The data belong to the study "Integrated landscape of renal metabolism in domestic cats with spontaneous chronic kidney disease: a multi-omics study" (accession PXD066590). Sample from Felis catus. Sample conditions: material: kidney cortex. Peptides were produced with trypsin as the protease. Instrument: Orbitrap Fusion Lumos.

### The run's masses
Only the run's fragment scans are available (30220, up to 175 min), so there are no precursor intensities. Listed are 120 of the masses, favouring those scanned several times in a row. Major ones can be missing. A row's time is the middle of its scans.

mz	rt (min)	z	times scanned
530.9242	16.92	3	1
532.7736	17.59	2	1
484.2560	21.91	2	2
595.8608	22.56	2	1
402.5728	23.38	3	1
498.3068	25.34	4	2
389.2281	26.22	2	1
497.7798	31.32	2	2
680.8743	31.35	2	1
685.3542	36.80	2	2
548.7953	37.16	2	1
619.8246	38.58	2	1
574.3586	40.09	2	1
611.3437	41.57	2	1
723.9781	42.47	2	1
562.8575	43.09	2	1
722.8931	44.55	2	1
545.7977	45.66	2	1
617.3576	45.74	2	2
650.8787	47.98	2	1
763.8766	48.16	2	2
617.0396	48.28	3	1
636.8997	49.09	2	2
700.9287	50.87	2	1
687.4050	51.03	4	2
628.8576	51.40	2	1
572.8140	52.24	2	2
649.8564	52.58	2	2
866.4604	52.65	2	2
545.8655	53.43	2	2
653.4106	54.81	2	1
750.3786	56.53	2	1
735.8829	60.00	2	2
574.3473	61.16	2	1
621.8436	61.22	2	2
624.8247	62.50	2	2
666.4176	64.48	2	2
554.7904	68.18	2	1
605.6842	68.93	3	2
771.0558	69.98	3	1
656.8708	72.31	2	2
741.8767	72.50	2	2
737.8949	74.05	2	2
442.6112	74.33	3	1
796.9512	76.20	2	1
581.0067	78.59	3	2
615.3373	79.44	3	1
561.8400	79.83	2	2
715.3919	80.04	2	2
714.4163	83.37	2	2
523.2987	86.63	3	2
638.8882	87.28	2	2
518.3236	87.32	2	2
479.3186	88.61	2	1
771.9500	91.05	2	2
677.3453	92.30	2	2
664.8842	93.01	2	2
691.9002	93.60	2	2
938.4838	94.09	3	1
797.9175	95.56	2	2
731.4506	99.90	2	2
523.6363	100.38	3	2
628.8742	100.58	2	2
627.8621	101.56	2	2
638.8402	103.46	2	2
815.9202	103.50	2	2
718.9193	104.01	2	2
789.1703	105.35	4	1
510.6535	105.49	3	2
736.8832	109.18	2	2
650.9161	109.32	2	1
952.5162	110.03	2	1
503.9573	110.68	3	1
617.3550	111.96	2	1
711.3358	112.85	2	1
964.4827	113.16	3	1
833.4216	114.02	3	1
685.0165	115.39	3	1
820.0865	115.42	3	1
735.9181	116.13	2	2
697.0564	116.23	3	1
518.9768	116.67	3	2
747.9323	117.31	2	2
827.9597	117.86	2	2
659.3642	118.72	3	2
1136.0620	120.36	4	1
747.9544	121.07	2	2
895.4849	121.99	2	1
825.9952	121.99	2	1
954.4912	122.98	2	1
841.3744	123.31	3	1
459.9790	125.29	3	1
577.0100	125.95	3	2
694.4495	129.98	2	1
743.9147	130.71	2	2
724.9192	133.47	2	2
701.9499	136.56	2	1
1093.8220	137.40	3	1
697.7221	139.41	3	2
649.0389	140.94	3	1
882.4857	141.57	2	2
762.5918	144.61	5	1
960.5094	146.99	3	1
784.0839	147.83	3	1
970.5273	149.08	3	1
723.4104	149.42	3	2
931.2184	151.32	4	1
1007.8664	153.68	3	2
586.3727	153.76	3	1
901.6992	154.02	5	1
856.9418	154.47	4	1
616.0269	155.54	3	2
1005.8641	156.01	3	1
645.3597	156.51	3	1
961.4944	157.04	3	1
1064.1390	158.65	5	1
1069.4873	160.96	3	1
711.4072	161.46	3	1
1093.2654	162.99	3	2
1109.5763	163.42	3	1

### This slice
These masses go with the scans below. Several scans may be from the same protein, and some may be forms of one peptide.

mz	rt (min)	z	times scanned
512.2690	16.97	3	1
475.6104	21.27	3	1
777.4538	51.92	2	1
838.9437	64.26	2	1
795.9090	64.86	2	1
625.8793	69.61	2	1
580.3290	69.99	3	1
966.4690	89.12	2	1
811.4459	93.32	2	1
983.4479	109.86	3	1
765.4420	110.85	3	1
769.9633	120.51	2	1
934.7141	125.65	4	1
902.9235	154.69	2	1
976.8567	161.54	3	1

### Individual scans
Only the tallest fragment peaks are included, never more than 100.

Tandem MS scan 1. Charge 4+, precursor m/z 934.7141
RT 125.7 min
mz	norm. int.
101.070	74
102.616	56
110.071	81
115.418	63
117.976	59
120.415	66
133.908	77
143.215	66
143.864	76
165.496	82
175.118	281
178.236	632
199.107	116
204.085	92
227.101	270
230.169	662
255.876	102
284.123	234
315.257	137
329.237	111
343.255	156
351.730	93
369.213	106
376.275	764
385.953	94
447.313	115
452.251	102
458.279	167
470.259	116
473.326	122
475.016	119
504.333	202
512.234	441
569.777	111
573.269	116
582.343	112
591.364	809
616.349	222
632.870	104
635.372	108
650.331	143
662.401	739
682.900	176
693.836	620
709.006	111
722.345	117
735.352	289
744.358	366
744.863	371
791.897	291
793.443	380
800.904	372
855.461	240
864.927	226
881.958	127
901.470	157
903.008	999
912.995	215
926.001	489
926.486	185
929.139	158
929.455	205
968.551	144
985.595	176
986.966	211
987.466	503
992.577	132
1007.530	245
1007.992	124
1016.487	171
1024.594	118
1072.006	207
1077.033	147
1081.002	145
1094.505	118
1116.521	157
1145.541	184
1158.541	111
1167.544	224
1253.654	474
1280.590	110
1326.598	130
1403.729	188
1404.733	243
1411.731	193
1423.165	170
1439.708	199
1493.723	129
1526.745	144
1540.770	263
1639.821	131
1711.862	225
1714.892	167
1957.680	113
Candidate peptides:
  (tmt)-DRPSESDELQTIQEDSTATPEGLDVMASQK(tmt) - 99%
From: Myelin basic protein (MBP, A0ABI7VTS4)
Ions assigned: imm. Q 101.070, tag ion 230.169, internal PEG 284.123, y1 376.275, y2 504.333, internal PEGLD 512.234, b8^2 573.269, y3 591.364, y4 662.401, b10^2 693.836, b11-H2O^2 735.352, b11^2 744.358, b11^2 isotope 744.863, b12-H2O^2 791.897, y5 793.443, b12^2 800.904, b13^2 864.927, b14^2 929.455, b15^2 986.966, y7 1007.530, b7 1016.487, b17-H2O^2 1072.006, b17^2 1081.002, b18^2 1116.521, b8 1145.541, b19-NH3^2 1158.541, y11 1403.729, y11 isotope 1404.733

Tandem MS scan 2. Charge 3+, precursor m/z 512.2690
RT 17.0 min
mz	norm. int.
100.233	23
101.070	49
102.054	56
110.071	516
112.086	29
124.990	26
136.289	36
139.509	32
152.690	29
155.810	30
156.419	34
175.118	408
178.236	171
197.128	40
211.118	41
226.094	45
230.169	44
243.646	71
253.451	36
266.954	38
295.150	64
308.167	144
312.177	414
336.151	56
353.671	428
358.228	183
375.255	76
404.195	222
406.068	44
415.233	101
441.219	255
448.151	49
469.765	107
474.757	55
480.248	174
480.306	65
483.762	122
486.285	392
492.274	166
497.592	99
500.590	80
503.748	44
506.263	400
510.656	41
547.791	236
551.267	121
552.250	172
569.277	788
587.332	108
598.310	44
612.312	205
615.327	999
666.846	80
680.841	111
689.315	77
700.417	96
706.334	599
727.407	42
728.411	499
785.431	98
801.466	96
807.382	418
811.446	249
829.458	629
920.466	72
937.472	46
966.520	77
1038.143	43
Candidate peptides: no peptide assigned

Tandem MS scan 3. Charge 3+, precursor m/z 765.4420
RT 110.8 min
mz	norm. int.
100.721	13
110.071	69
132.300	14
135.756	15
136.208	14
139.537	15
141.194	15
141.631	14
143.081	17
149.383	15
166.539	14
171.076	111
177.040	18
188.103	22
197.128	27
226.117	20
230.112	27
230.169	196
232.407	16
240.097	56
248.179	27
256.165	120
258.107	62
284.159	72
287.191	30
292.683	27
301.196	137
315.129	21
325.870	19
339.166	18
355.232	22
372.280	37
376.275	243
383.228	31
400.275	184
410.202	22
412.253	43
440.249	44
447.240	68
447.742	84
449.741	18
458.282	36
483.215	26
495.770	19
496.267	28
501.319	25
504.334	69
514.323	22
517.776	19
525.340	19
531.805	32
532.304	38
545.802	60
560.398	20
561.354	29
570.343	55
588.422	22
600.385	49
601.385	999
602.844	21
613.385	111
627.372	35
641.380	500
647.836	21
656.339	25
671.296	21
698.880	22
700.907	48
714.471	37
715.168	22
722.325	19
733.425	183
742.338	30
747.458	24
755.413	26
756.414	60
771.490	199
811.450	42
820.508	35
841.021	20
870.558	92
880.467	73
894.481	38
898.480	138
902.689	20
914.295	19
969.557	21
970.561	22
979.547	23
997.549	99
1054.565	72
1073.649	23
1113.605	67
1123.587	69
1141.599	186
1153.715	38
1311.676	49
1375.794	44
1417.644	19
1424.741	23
Candidate peptides:
  (tmt)-GLP(ox)GAP(ox)GSVGSP(ox)GIVGIPQK(tmt) - 75%
  something else - 25%
From: Collagen IV NC1 domain-containing protein (COL4A2, A0ABI7WGK8), if the peptide is right
Ions assigned: internal P(ox)G-CO 143.081, internal P(ox)G 171.076, internal PQ 226.117, tag ion 230.169, internal P(ox)GS-H2O 240.097, internal P(ox)GS 258.107, internal LP(ox)G 284.159, b1 287.191, y3-NH3^2 292.683, y3^2 301.196, internal GSP(ox)G 315.129, a2 372.280, y1 376.275, internal P(ox)GIV 383.228, b2 400.275, internal P(ox)GIVG 440.249, y2 504.334, b4 570.343, y3 601.385, a5 613.385, b5 641.380, y4 714.471, y13-H2O^2 733.425, y5 771.490, b7 811.450, y6 870.558, b8-H2O 880.467, b8 898.480, a9 969.557, a9 isotope 970.561, b9-H2O 979.547, b9 997.549, b10 1054.565, a11 1113.605, b11-H2O 1123.587, b11 1141.599, y9 1153.715, b13 1311.676

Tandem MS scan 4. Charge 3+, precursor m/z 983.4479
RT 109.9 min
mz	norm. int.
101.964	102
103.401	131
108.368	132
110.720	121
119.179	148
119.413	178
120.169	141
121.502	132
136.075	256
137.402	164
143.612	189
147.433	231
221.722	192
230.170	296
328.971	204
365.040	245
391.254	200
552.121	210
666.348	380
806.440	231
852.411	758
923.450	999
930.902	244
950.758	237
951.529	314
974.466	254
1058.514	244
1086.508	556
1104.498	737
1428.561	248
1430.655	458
Candidate peptides:
  (tmt)-C(cam)LYGEAYPSC(cam)SPGTAPTAEEELC(cam)R with an M+1 precursor - 90%
From: Wolframin ER transmembrane glycoprotein (WFS1, A0ABI7Y786)
Ions assigned: imm. Y 136.075, tag ion 230.170, b3 666.348, b5 852.411, b6 923.450, a7 1058.514, b7 1086.508, y9 1104.498

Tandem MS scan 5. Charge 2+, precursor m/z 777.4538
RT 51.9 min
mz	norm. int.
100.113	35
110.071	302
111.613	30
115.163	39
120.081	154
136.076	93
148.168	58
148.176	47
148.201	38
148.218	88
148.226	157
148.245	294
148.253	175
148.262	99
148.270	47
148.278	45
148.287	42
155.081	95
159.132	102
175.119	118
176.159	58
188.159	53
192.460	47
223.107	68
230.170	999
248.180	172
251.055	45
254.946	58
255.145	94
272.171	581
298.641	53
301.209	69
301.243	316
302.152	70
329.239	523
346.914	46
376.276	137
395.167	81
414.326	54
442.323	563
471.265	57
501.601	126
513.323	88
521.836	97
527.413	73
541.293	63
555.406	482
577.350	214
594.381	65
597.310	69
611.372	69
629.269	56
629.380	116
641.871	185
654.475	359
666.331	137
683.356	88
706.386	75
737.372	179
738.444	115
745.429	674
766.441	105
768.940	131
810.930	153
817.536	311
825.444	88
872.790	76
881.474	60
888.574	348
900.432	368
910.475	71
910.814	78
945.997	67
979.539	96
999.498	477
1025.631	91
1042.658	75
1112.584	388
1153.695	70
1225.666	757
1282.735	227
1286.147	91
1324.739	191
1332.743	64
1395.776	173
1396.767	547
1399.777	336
Candidate peptides:
  (tmt)-VLIVYAHQEPR - 99%
From: N-ribosyldihydronicotinamide:quinone dehydrogenase 2 (NQO2, A0ABI7XSZ0)
Ions assigned: imm. H 110.071, imm. Y 136.076, y1 175.119, tag ion 230.170, y2-NH3 255.145, y2 272.171, a1 301.243, b1 329.239, internal HQE 395.167, a2 414.326, b2 442.323, b7^2 513.323, a3 527.413, b3 555.406, b8^2 577.350, b9^2 641.871, b4 654.475, y5 666.331, y6 737.372, precursor-NH3^2 768.940, b5 817.536, b6 888.574, y7 900.432, y8 999.498, b7 1025.631, y9 1112.584, b8 1153.695, y10 1225.666, b9 1282.735

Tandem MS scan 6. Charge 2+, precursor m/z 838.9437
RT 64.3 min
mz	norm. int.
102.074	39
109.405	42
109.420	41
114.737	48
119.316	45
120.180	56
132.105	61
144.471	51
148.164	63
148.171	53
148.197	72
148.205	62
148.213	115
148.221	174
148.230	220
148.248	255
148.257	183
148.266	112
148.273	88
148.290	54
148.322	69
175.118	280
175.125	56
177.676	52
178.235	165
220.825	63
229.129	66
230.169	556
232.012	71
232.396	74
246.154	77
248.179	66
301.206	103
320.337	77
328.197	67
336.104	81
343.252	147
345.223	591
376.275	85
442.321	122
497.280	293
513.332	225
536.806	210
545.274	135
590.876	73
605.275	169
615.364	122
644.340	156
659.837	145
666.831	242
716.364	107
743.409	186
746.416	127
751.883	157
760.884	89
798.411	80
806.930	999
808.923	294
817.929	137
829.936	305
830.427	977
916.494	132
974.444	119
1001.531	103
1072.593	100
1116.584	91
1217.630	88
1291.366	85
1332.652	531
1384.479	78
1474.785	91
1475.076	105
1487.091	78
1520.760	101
Candidate peptides:
  (tmt)-EMDRETLIDVAR - 75%
  something else - 25%
From: Chaperonin containing TCP1 subunit 6A (CCT6A, A0ABI7XM07), if the peptide is right
Ions assigned: y1 175.118, y2-NH3 229.129, tag ion 230.169, y2 246.154, y3-NH3 328.197, y3 345.223, y9^2 536.806, b3 605.275, y11^2 659.837, b9^2 666.831, b10^2 716.364, b11^2 751.883, precursor-H2O^2 829.936, precursor-NH3^2 830.427, y8 916.494, b6-NH3 974.444, y9 1072.593, b8 1217.630, b9 1332.652

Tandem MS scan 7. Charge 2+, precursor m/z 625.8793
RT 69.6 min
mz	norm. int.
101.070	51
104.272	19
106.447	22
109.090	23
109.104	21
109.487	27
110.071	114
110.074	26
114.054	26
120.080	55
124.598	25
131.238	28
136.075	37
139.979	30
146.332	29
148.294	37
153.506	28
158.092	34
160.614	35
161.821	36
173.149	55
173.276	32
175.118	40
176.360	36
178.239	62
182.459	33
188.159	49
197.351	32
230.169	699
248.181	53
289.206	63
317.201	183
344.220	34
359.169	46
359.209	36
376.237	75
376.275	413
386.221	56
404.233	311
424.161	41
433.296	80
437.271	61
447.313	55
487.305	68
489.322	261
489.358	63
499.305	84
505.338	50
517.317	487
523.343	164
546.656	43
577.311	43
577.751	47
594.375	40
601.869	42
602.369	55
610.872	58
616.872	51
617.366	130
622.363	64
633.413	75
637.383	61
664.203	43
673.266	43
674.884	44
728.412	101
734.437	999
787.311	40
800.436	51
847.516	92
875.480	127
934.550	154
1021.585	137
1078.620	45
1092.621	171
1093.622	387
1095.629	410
Candidate peptides:
  (tmt)-SSLPNFK(tmt) - 99%
From: PX domain-containing protein (SNX6, A0ABI7X929)
Ions assigned: imm. F 120.080, tag ion 230.169, a1 289.206, b1 317.201, internal PNF 359.169, y4-NH3^2 359.209, a2 376.237, y1 376.275, b2-H2O 386.221, b2 404.233, a3 489.322, b3-H2O 499.305, b3 517.317, y2 523.343, precursor-H2O^2 616.872, precursor-NH3^2 617.366, y3 637.383, b5 728.412, y4 734.437, y5 847.516, b6 875.480, y6 934.550

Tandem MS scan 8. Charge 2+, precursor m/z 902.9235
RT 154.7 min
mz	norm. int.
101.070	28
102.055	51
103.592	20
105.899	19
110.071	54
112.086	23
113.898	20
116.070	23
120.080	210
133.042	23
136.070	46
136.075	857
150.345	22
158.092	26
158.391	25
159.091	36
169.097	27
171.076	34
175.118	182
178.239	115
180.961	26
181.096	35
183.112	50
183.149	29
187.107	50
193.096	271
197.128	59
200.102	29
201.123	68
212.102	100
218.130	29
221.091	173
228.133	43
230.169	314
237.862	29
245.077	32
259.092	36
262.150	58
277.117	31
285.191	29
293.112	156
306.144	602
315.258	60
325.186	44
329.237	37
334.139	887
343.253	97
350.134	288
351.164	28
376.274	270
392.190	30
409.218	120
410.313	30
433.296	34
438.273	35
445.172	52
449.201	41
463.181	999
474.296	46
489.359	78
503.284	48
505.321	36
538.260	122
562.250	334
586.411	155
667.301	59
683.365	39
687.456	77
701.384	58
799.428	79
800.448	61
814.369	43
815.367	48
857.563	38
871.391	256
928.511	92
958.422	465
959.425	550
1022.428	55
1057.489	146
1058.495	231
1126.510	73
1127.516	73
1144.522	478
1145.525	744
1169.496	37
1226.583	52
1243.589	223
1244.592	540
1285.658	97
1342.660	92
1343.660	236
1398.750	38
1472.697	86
Candidate peptides:
  (ac)-AGYEVVSVSGFEEFSR - 99%
From: Thioredoxin domain-containing protein 17 (TXNDC17, A0ABI8ADY3)
Ions assigned: imm. E 102.055, imm. R-NH3 112.086, imm. F 120.080, imm. Y 136.075, y1-NH3 158.092, internal VS-H2O 169.097, b2 171.076, y1 175.118, internal VS 187.107, internal GY-CO 193.096, internal GY 221.091, internal EE 259.092, y2 262.150, internal FE 277.117, internal YE 293.112, a3 306.144, b3 334.139, internal GYE 350.134, y3-NH3 392.190, y3 409.218, b4-H2O 445.172, internal GYEV 449.201, b4 463.181, y4 538.260, b5 562.250, y5 667.301, y6 814.369, y7 871.391, y8 958.422, y8 isotope 959.425, y9 1057.489, y10-H2O 1126.510, y10-H2O isotope 1127.516, y10 1144.522, y11 1243.589, y12 1342.660

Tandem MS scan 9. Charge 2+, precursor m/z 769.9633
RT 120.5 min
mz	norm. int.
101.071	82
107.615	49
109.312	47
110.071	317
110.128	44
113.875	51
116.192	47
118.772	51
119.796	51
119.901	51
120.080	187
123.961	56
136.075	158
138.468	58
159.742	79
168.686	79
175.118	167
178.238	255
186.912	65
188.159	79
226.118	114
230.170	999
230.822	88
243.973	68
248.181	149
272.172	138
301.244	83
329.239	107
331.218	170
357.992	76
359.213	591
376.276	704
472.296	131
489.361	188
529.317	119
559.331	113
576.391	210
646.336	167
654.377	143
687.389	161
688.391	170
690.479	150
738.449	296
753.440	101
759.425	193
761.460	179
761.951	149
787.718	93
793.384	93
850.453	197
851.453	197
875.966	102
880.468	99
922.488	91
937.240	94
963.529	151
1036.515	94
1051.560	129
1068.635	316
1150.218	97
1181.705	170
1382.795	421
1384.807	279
Candidate peptides:
  (tmt)-EISQYISLK(tmt) - 99%
From: Ig-like domain-containing protein (CD48, A0ABI7XTJ8)
Ions assigned: imm. Q 101.071, imm. Y 136.075, tag ion 230.170, a1 331.218, b1 359.213, y1 376.276, b2 472.296, y2 489.361, b3 559.331, y3 576.391, b4 687.389, precursor-NH3^2 761.460, b5 850.453, b5 isotope 851.453, b6 963.529

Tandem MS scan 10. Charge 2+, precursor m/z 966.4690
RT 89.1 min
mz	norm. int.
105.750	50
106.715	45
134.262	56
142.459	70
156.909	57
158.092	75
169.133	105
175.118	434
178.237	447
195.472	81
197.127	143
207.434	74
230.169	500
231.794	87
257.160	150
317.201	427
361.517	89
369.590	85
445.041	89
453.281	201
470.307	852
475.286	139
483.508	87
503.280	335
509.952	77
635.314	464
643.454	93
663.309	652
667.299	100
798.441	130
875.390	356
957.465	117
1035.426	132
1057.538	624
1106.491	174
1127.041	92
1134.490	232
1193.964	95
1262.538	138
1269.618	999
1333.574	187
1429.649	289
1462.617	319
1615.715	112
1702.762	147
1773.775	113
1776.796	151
Candidate peptides:
  (tmt)-SWC(cam)PDC(cam)VQAEPVVR - 99%
From: Thioredoxin domain-containing protein 17 (TXNDC17, A0ABI8ADY3)
Ions assigned: y1-NH3 158.092, internal PV-CO 169.133, y1 175.118, internal PV 197.127, tag ion 230.169, y2-NH3 257.160, b1 317.201, y4-NH3 453.281, y4 470.307, a2 475.286, b2 503.280, y11^2 635.314, b3 663.309, y7 798.441, b5 875.390, precursor-H2O^2 957.465, b6 1035.426, y9 1057.538, a7 1106.491, b7 1134.490, b8 1262.538, y11 1269.618, b9 1333.574, y12 1429.649, b10 1462.617, y13 1615.715

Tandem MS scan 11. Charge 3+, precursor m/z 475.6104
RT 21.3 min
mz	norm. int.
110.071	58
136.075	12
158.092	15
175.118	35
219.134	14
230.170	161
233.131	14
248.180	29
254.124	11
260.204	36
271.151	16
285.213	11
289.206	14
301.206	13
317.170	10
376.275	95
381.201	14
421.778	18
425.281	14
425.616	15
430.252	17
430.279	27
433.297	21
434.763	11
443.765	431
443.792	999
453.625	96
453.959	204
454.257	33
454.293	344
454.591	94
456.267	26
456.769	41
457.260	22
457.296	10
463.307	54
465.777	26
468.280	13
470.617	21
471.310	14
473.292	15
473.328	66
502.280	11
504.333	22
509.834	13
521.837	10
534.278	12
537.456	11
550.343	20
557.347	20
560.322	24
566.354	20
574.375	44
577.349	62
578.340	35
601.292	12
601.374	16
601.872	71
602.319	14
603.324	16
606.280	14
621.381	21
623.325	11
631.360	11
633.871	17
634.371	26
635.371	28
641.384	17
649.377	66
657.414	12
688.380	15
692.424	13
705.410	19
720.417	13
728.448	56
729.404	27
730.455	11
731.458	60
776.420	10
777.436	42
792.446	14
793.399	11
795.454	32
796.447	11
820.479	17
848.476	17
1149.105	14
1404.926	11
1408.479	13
Candidate peptides: no confident match

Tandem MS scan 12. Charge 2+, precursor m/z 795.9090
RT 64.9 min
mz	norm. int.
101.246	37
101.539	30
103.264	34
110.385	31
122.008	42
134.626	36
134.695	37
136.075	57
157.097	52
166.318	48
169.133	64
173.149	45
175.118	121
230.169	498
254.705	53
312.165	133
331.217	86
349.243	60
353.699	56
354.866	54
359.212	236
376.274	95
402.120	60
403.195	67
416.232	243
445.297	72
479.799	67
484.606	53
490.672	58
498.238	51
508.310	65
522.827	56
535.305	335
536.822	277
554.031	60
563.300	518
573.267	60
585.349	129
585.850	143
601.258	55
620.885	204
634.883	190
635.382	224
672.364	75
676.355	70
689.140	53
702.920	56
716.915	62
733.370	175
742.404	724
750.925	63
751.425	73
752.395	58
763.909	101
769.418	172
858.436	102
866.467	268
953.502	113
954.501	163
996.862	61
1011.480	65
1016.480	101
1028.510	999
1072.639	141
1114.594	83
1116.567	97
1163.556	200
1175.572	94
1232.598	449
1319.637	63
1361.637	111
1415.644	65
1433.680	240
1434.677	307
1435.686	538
Candidate peptides:
  (tmt)-EGFP(ox)GP(ox)P(ox)GFVGPR - 75%
  something else - 25%
From: Collagen IV NC1 domain-containing protein (COL4A2, A0ABI7WGK8), if the peptide is right
Ions assigned: y1 175.118, tag ion 230.169, y3-NH3 312.165, a1 331.217, b1 359.212, b2 416.232, a3 535.305, b3 563.300, internal P(ox)GP(ox)P(ox)GF 601.258, b4 676.355, b5 733.370, y8 858.436, y10-NH3 1011.480, b8 1016.480, y10 1028.510, b9 1163.556, y11 1175.572, y12 1232.598, b11 1319.637

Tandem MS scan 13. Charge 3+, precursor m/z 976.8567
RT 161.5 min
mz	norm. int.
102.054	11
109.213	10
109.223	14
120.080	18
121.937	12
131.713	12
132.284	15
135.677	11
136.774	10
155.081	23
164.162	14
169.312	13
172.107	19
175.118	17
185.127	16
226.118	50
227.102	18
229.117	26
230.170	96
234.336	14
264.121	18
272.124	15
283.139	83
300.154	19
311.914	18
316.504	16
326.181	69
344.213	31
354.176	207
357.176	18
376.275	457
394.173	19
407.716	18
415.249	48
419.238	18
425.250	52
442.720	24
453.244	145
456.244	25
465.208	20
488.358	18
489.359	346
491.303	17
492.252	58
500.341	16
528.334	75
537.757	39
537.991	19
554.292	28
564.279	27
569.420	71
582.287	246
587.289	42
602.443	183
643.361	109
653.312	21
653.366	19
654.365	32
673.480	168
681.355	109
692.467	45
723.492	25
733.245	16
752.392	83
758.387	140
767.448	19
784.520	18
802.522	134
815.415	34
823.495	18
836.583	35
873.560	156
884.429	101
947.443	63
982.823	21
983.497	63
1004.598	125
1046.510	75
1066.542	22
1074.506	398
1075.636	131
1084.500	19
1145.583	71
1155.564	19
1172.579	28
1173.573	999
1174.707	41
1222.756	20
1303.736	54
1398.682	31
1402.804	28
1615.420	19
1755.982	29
Candidate peptides:
  (tmt)-NAIDDGC(cam)VVPGAGAVEVAMAEALIK(tmt) - 99%
From: Chaperonin containing TCP1 subunit 6A (CCT6A, A0ABI7XM07)
Ions assigned: imm. E 102.054, internal PG 155.081, internal AI 185.127, internal PGA 226.118, internal ID 229.117, tag ion 230.170, internal AEA 272.124, internal PGAG 283.139, internal AID 300.154, b1 344.213, internal PGAGA 354.176, internal GAVE 357.176, y1 376.275, b2 415.249, internal PGAGAV 453.244, y2 489.359, a3 500.341, b3 528.334, y3 602.443, b4 643.361, y4 673.480, b5 758.387, y5 802.522, b6 815.415, y6 873.560, y7 1004.598, a8 1046.510, b8 1074.506, y8 1075.636, a9 1145.583, b9-H2O 1155.564, b9 1173.573, y9 1174.707, y10 1303.736, b12 1398.682, y11 1402.804, y16 1755.982
Likely also present: (tmt)-ILIPGISEAVAPVTEEELALYDK(tmt) (3+), giving y2 491.303, b3 569.420, y3 654.365, b5 723.492, y4 767.448, b6 836.583, b10 1222.756

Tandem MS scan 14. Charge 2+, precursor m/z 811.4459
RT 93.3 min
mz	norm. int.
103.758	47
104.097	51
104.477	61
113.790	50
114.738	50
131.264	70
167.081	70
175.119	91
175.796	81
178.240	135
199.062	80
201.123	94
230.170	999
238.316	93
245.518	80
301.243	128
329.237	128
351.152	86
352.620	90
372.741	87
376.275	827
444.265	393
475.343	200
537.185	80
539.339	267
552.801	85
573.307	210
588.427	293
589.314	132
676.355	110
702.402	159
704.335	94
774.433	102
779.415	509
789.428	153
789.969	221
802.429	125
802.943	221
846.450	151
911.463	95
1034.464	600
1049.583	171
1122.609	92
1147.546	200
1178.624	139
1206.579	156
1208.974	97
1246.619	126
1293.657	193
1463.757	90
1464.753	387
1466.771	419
Candidate peptides:
  (tmt)-VDEMSQDIVK(tmt) - 99%
From: Eukaryotic translation initiation factor 3 subunit H (EIF3H, A0ABI7XPJ9)
Ions assigned: tag ion 230.170, a1 301.243, b1 329.237, y1 376.275, b2 444.265, y2 475.343, b3 573.307, y3 588.427, b7 1034.464, y7 1049.583, b8 1147.546, y8 1178.624, b9 1246.619, y9 1293.657
Likely also present: (tmt)-TGSNISGASSDISLDEQYK(tmt) (3+), giving y2 539.339, b4 589.314, b5 702.402, b6 789.428, b7 846.450, y5 911.463, b11 1206.579

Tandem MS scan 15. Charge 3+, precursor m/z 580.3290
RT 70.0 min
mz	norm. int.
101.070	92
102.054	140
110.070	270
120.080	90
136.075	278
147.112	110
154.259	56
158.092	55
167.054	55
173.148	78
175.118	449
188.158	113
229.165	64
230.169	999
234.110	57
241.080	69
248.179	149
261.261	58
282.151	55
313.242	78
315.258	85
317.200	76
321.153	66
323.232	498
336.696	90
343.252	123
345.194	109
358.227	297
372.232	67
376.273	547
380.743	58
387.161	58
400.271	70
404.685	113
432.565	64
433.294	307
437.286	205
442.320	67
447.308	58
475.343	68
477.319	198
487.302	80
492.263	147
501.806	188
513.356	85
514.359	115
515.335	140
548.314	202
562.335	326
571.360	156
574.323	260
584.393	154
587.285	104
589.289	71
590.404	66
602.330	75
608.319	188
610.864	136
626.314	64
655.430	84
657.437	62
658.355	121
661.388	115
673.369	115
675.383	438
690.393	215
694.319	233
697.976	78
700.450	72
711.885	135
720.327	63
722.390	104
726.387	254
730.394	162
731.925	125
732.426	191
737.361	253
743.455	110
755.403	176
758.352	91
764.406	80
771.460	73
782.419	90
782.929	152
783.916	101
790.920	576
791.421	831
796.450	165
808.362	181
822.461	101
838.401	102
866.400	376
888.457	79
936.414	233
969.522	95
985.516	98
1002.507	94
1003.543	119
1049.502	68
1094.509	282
Candidate peptides:
  (tmt)-SYQEELDK(tmt)LR - 99%
From: peptidylprolyl isomerase (FKBP15, A0ABI7XIA3)
Ions assigned: imm. Q 101.070, imm. E 102.054, imm. Y 136.075, y1-NH3 158.092, y1 175.118, tag ion 230.169, b1 317.200, y3^2 323.232, y4-NH3^2 372.232, y4^2 380.743, y5^2 437.286, y6^2 501.806, precursor-H2O^3 574.323, b3 608.319, y9^2 711.885, b8^2 726.387, b4 737.361, y4-NH3 743.455, b9^2 782.929, b5 866.400, b7 1094.509

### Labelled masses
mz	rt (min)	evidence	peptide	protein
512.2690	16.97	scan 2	unlabelled	-
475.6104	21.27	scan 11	unlabelled	-
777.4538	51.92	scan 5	(tmt)-VLIVYAHQEPR	NQO2
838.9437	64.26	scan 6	(tmt)-EMDRETLIDVAR (uncertain)	CCT6A, if the peptide is right
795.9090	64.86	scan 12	(tmt)-EGFP(ox)GP(ox)P(ox)GFVGPR (uncertain)	COL4A2, if the peptide is right
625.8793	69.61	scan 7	(tmt)-SSLPNFK(tmt)	SNX6
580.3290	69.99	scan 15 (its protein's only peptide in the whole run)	(tmt)-SYQEELDK(tmt)LR	FKBP15 (rests on one peptide)
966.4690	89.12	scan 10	(tmt)-SWC(cam)PDC(cam)VQAEPVVR	TXNDC17
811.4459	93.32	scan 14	(tmt)-VDEMSQDIVK(tmt)	EIF3H
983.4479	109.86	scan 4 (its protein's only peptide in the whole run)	(tmt)-C(cam)LYGEAYPSC(cam)SPGTAPTAEEELC(cam)R with an M+1 precursor	WFS1 (rests on one peptide)
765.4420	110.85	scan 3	(tmt)-GLP(ox)GAP(ox)GSVGSP(ox)GIVGIPQK(tmt) (uncertain)	COL4A2, if the peptide is right
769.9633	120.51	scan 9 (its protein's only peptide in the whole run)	(tmt)-EISQYISLK(tmt)	CD48 (rests on one peptide)
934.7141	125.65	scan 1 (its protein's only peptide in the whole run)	(tmt)-DRPSESDELQTIQEDSTATPEGLDVMASQK(tmt)	MBP (rests on one peptide)
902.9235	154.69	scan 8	(ac)-AGYEVVSVSGFEEFSR	TXNDC17
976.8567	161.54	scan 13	(tmt)-NAIDDGC(cam)VVPGAGAVEVAMAEALIK(tmt)	CCT6A

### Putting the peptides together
- Scans 8 and 10: 2 peptides of Thioredoxin domain-containing protein 17 (TXNDC17, A0ABI8ADY3). These scans cover residues 2-17 and 41-54 of its 81 residues.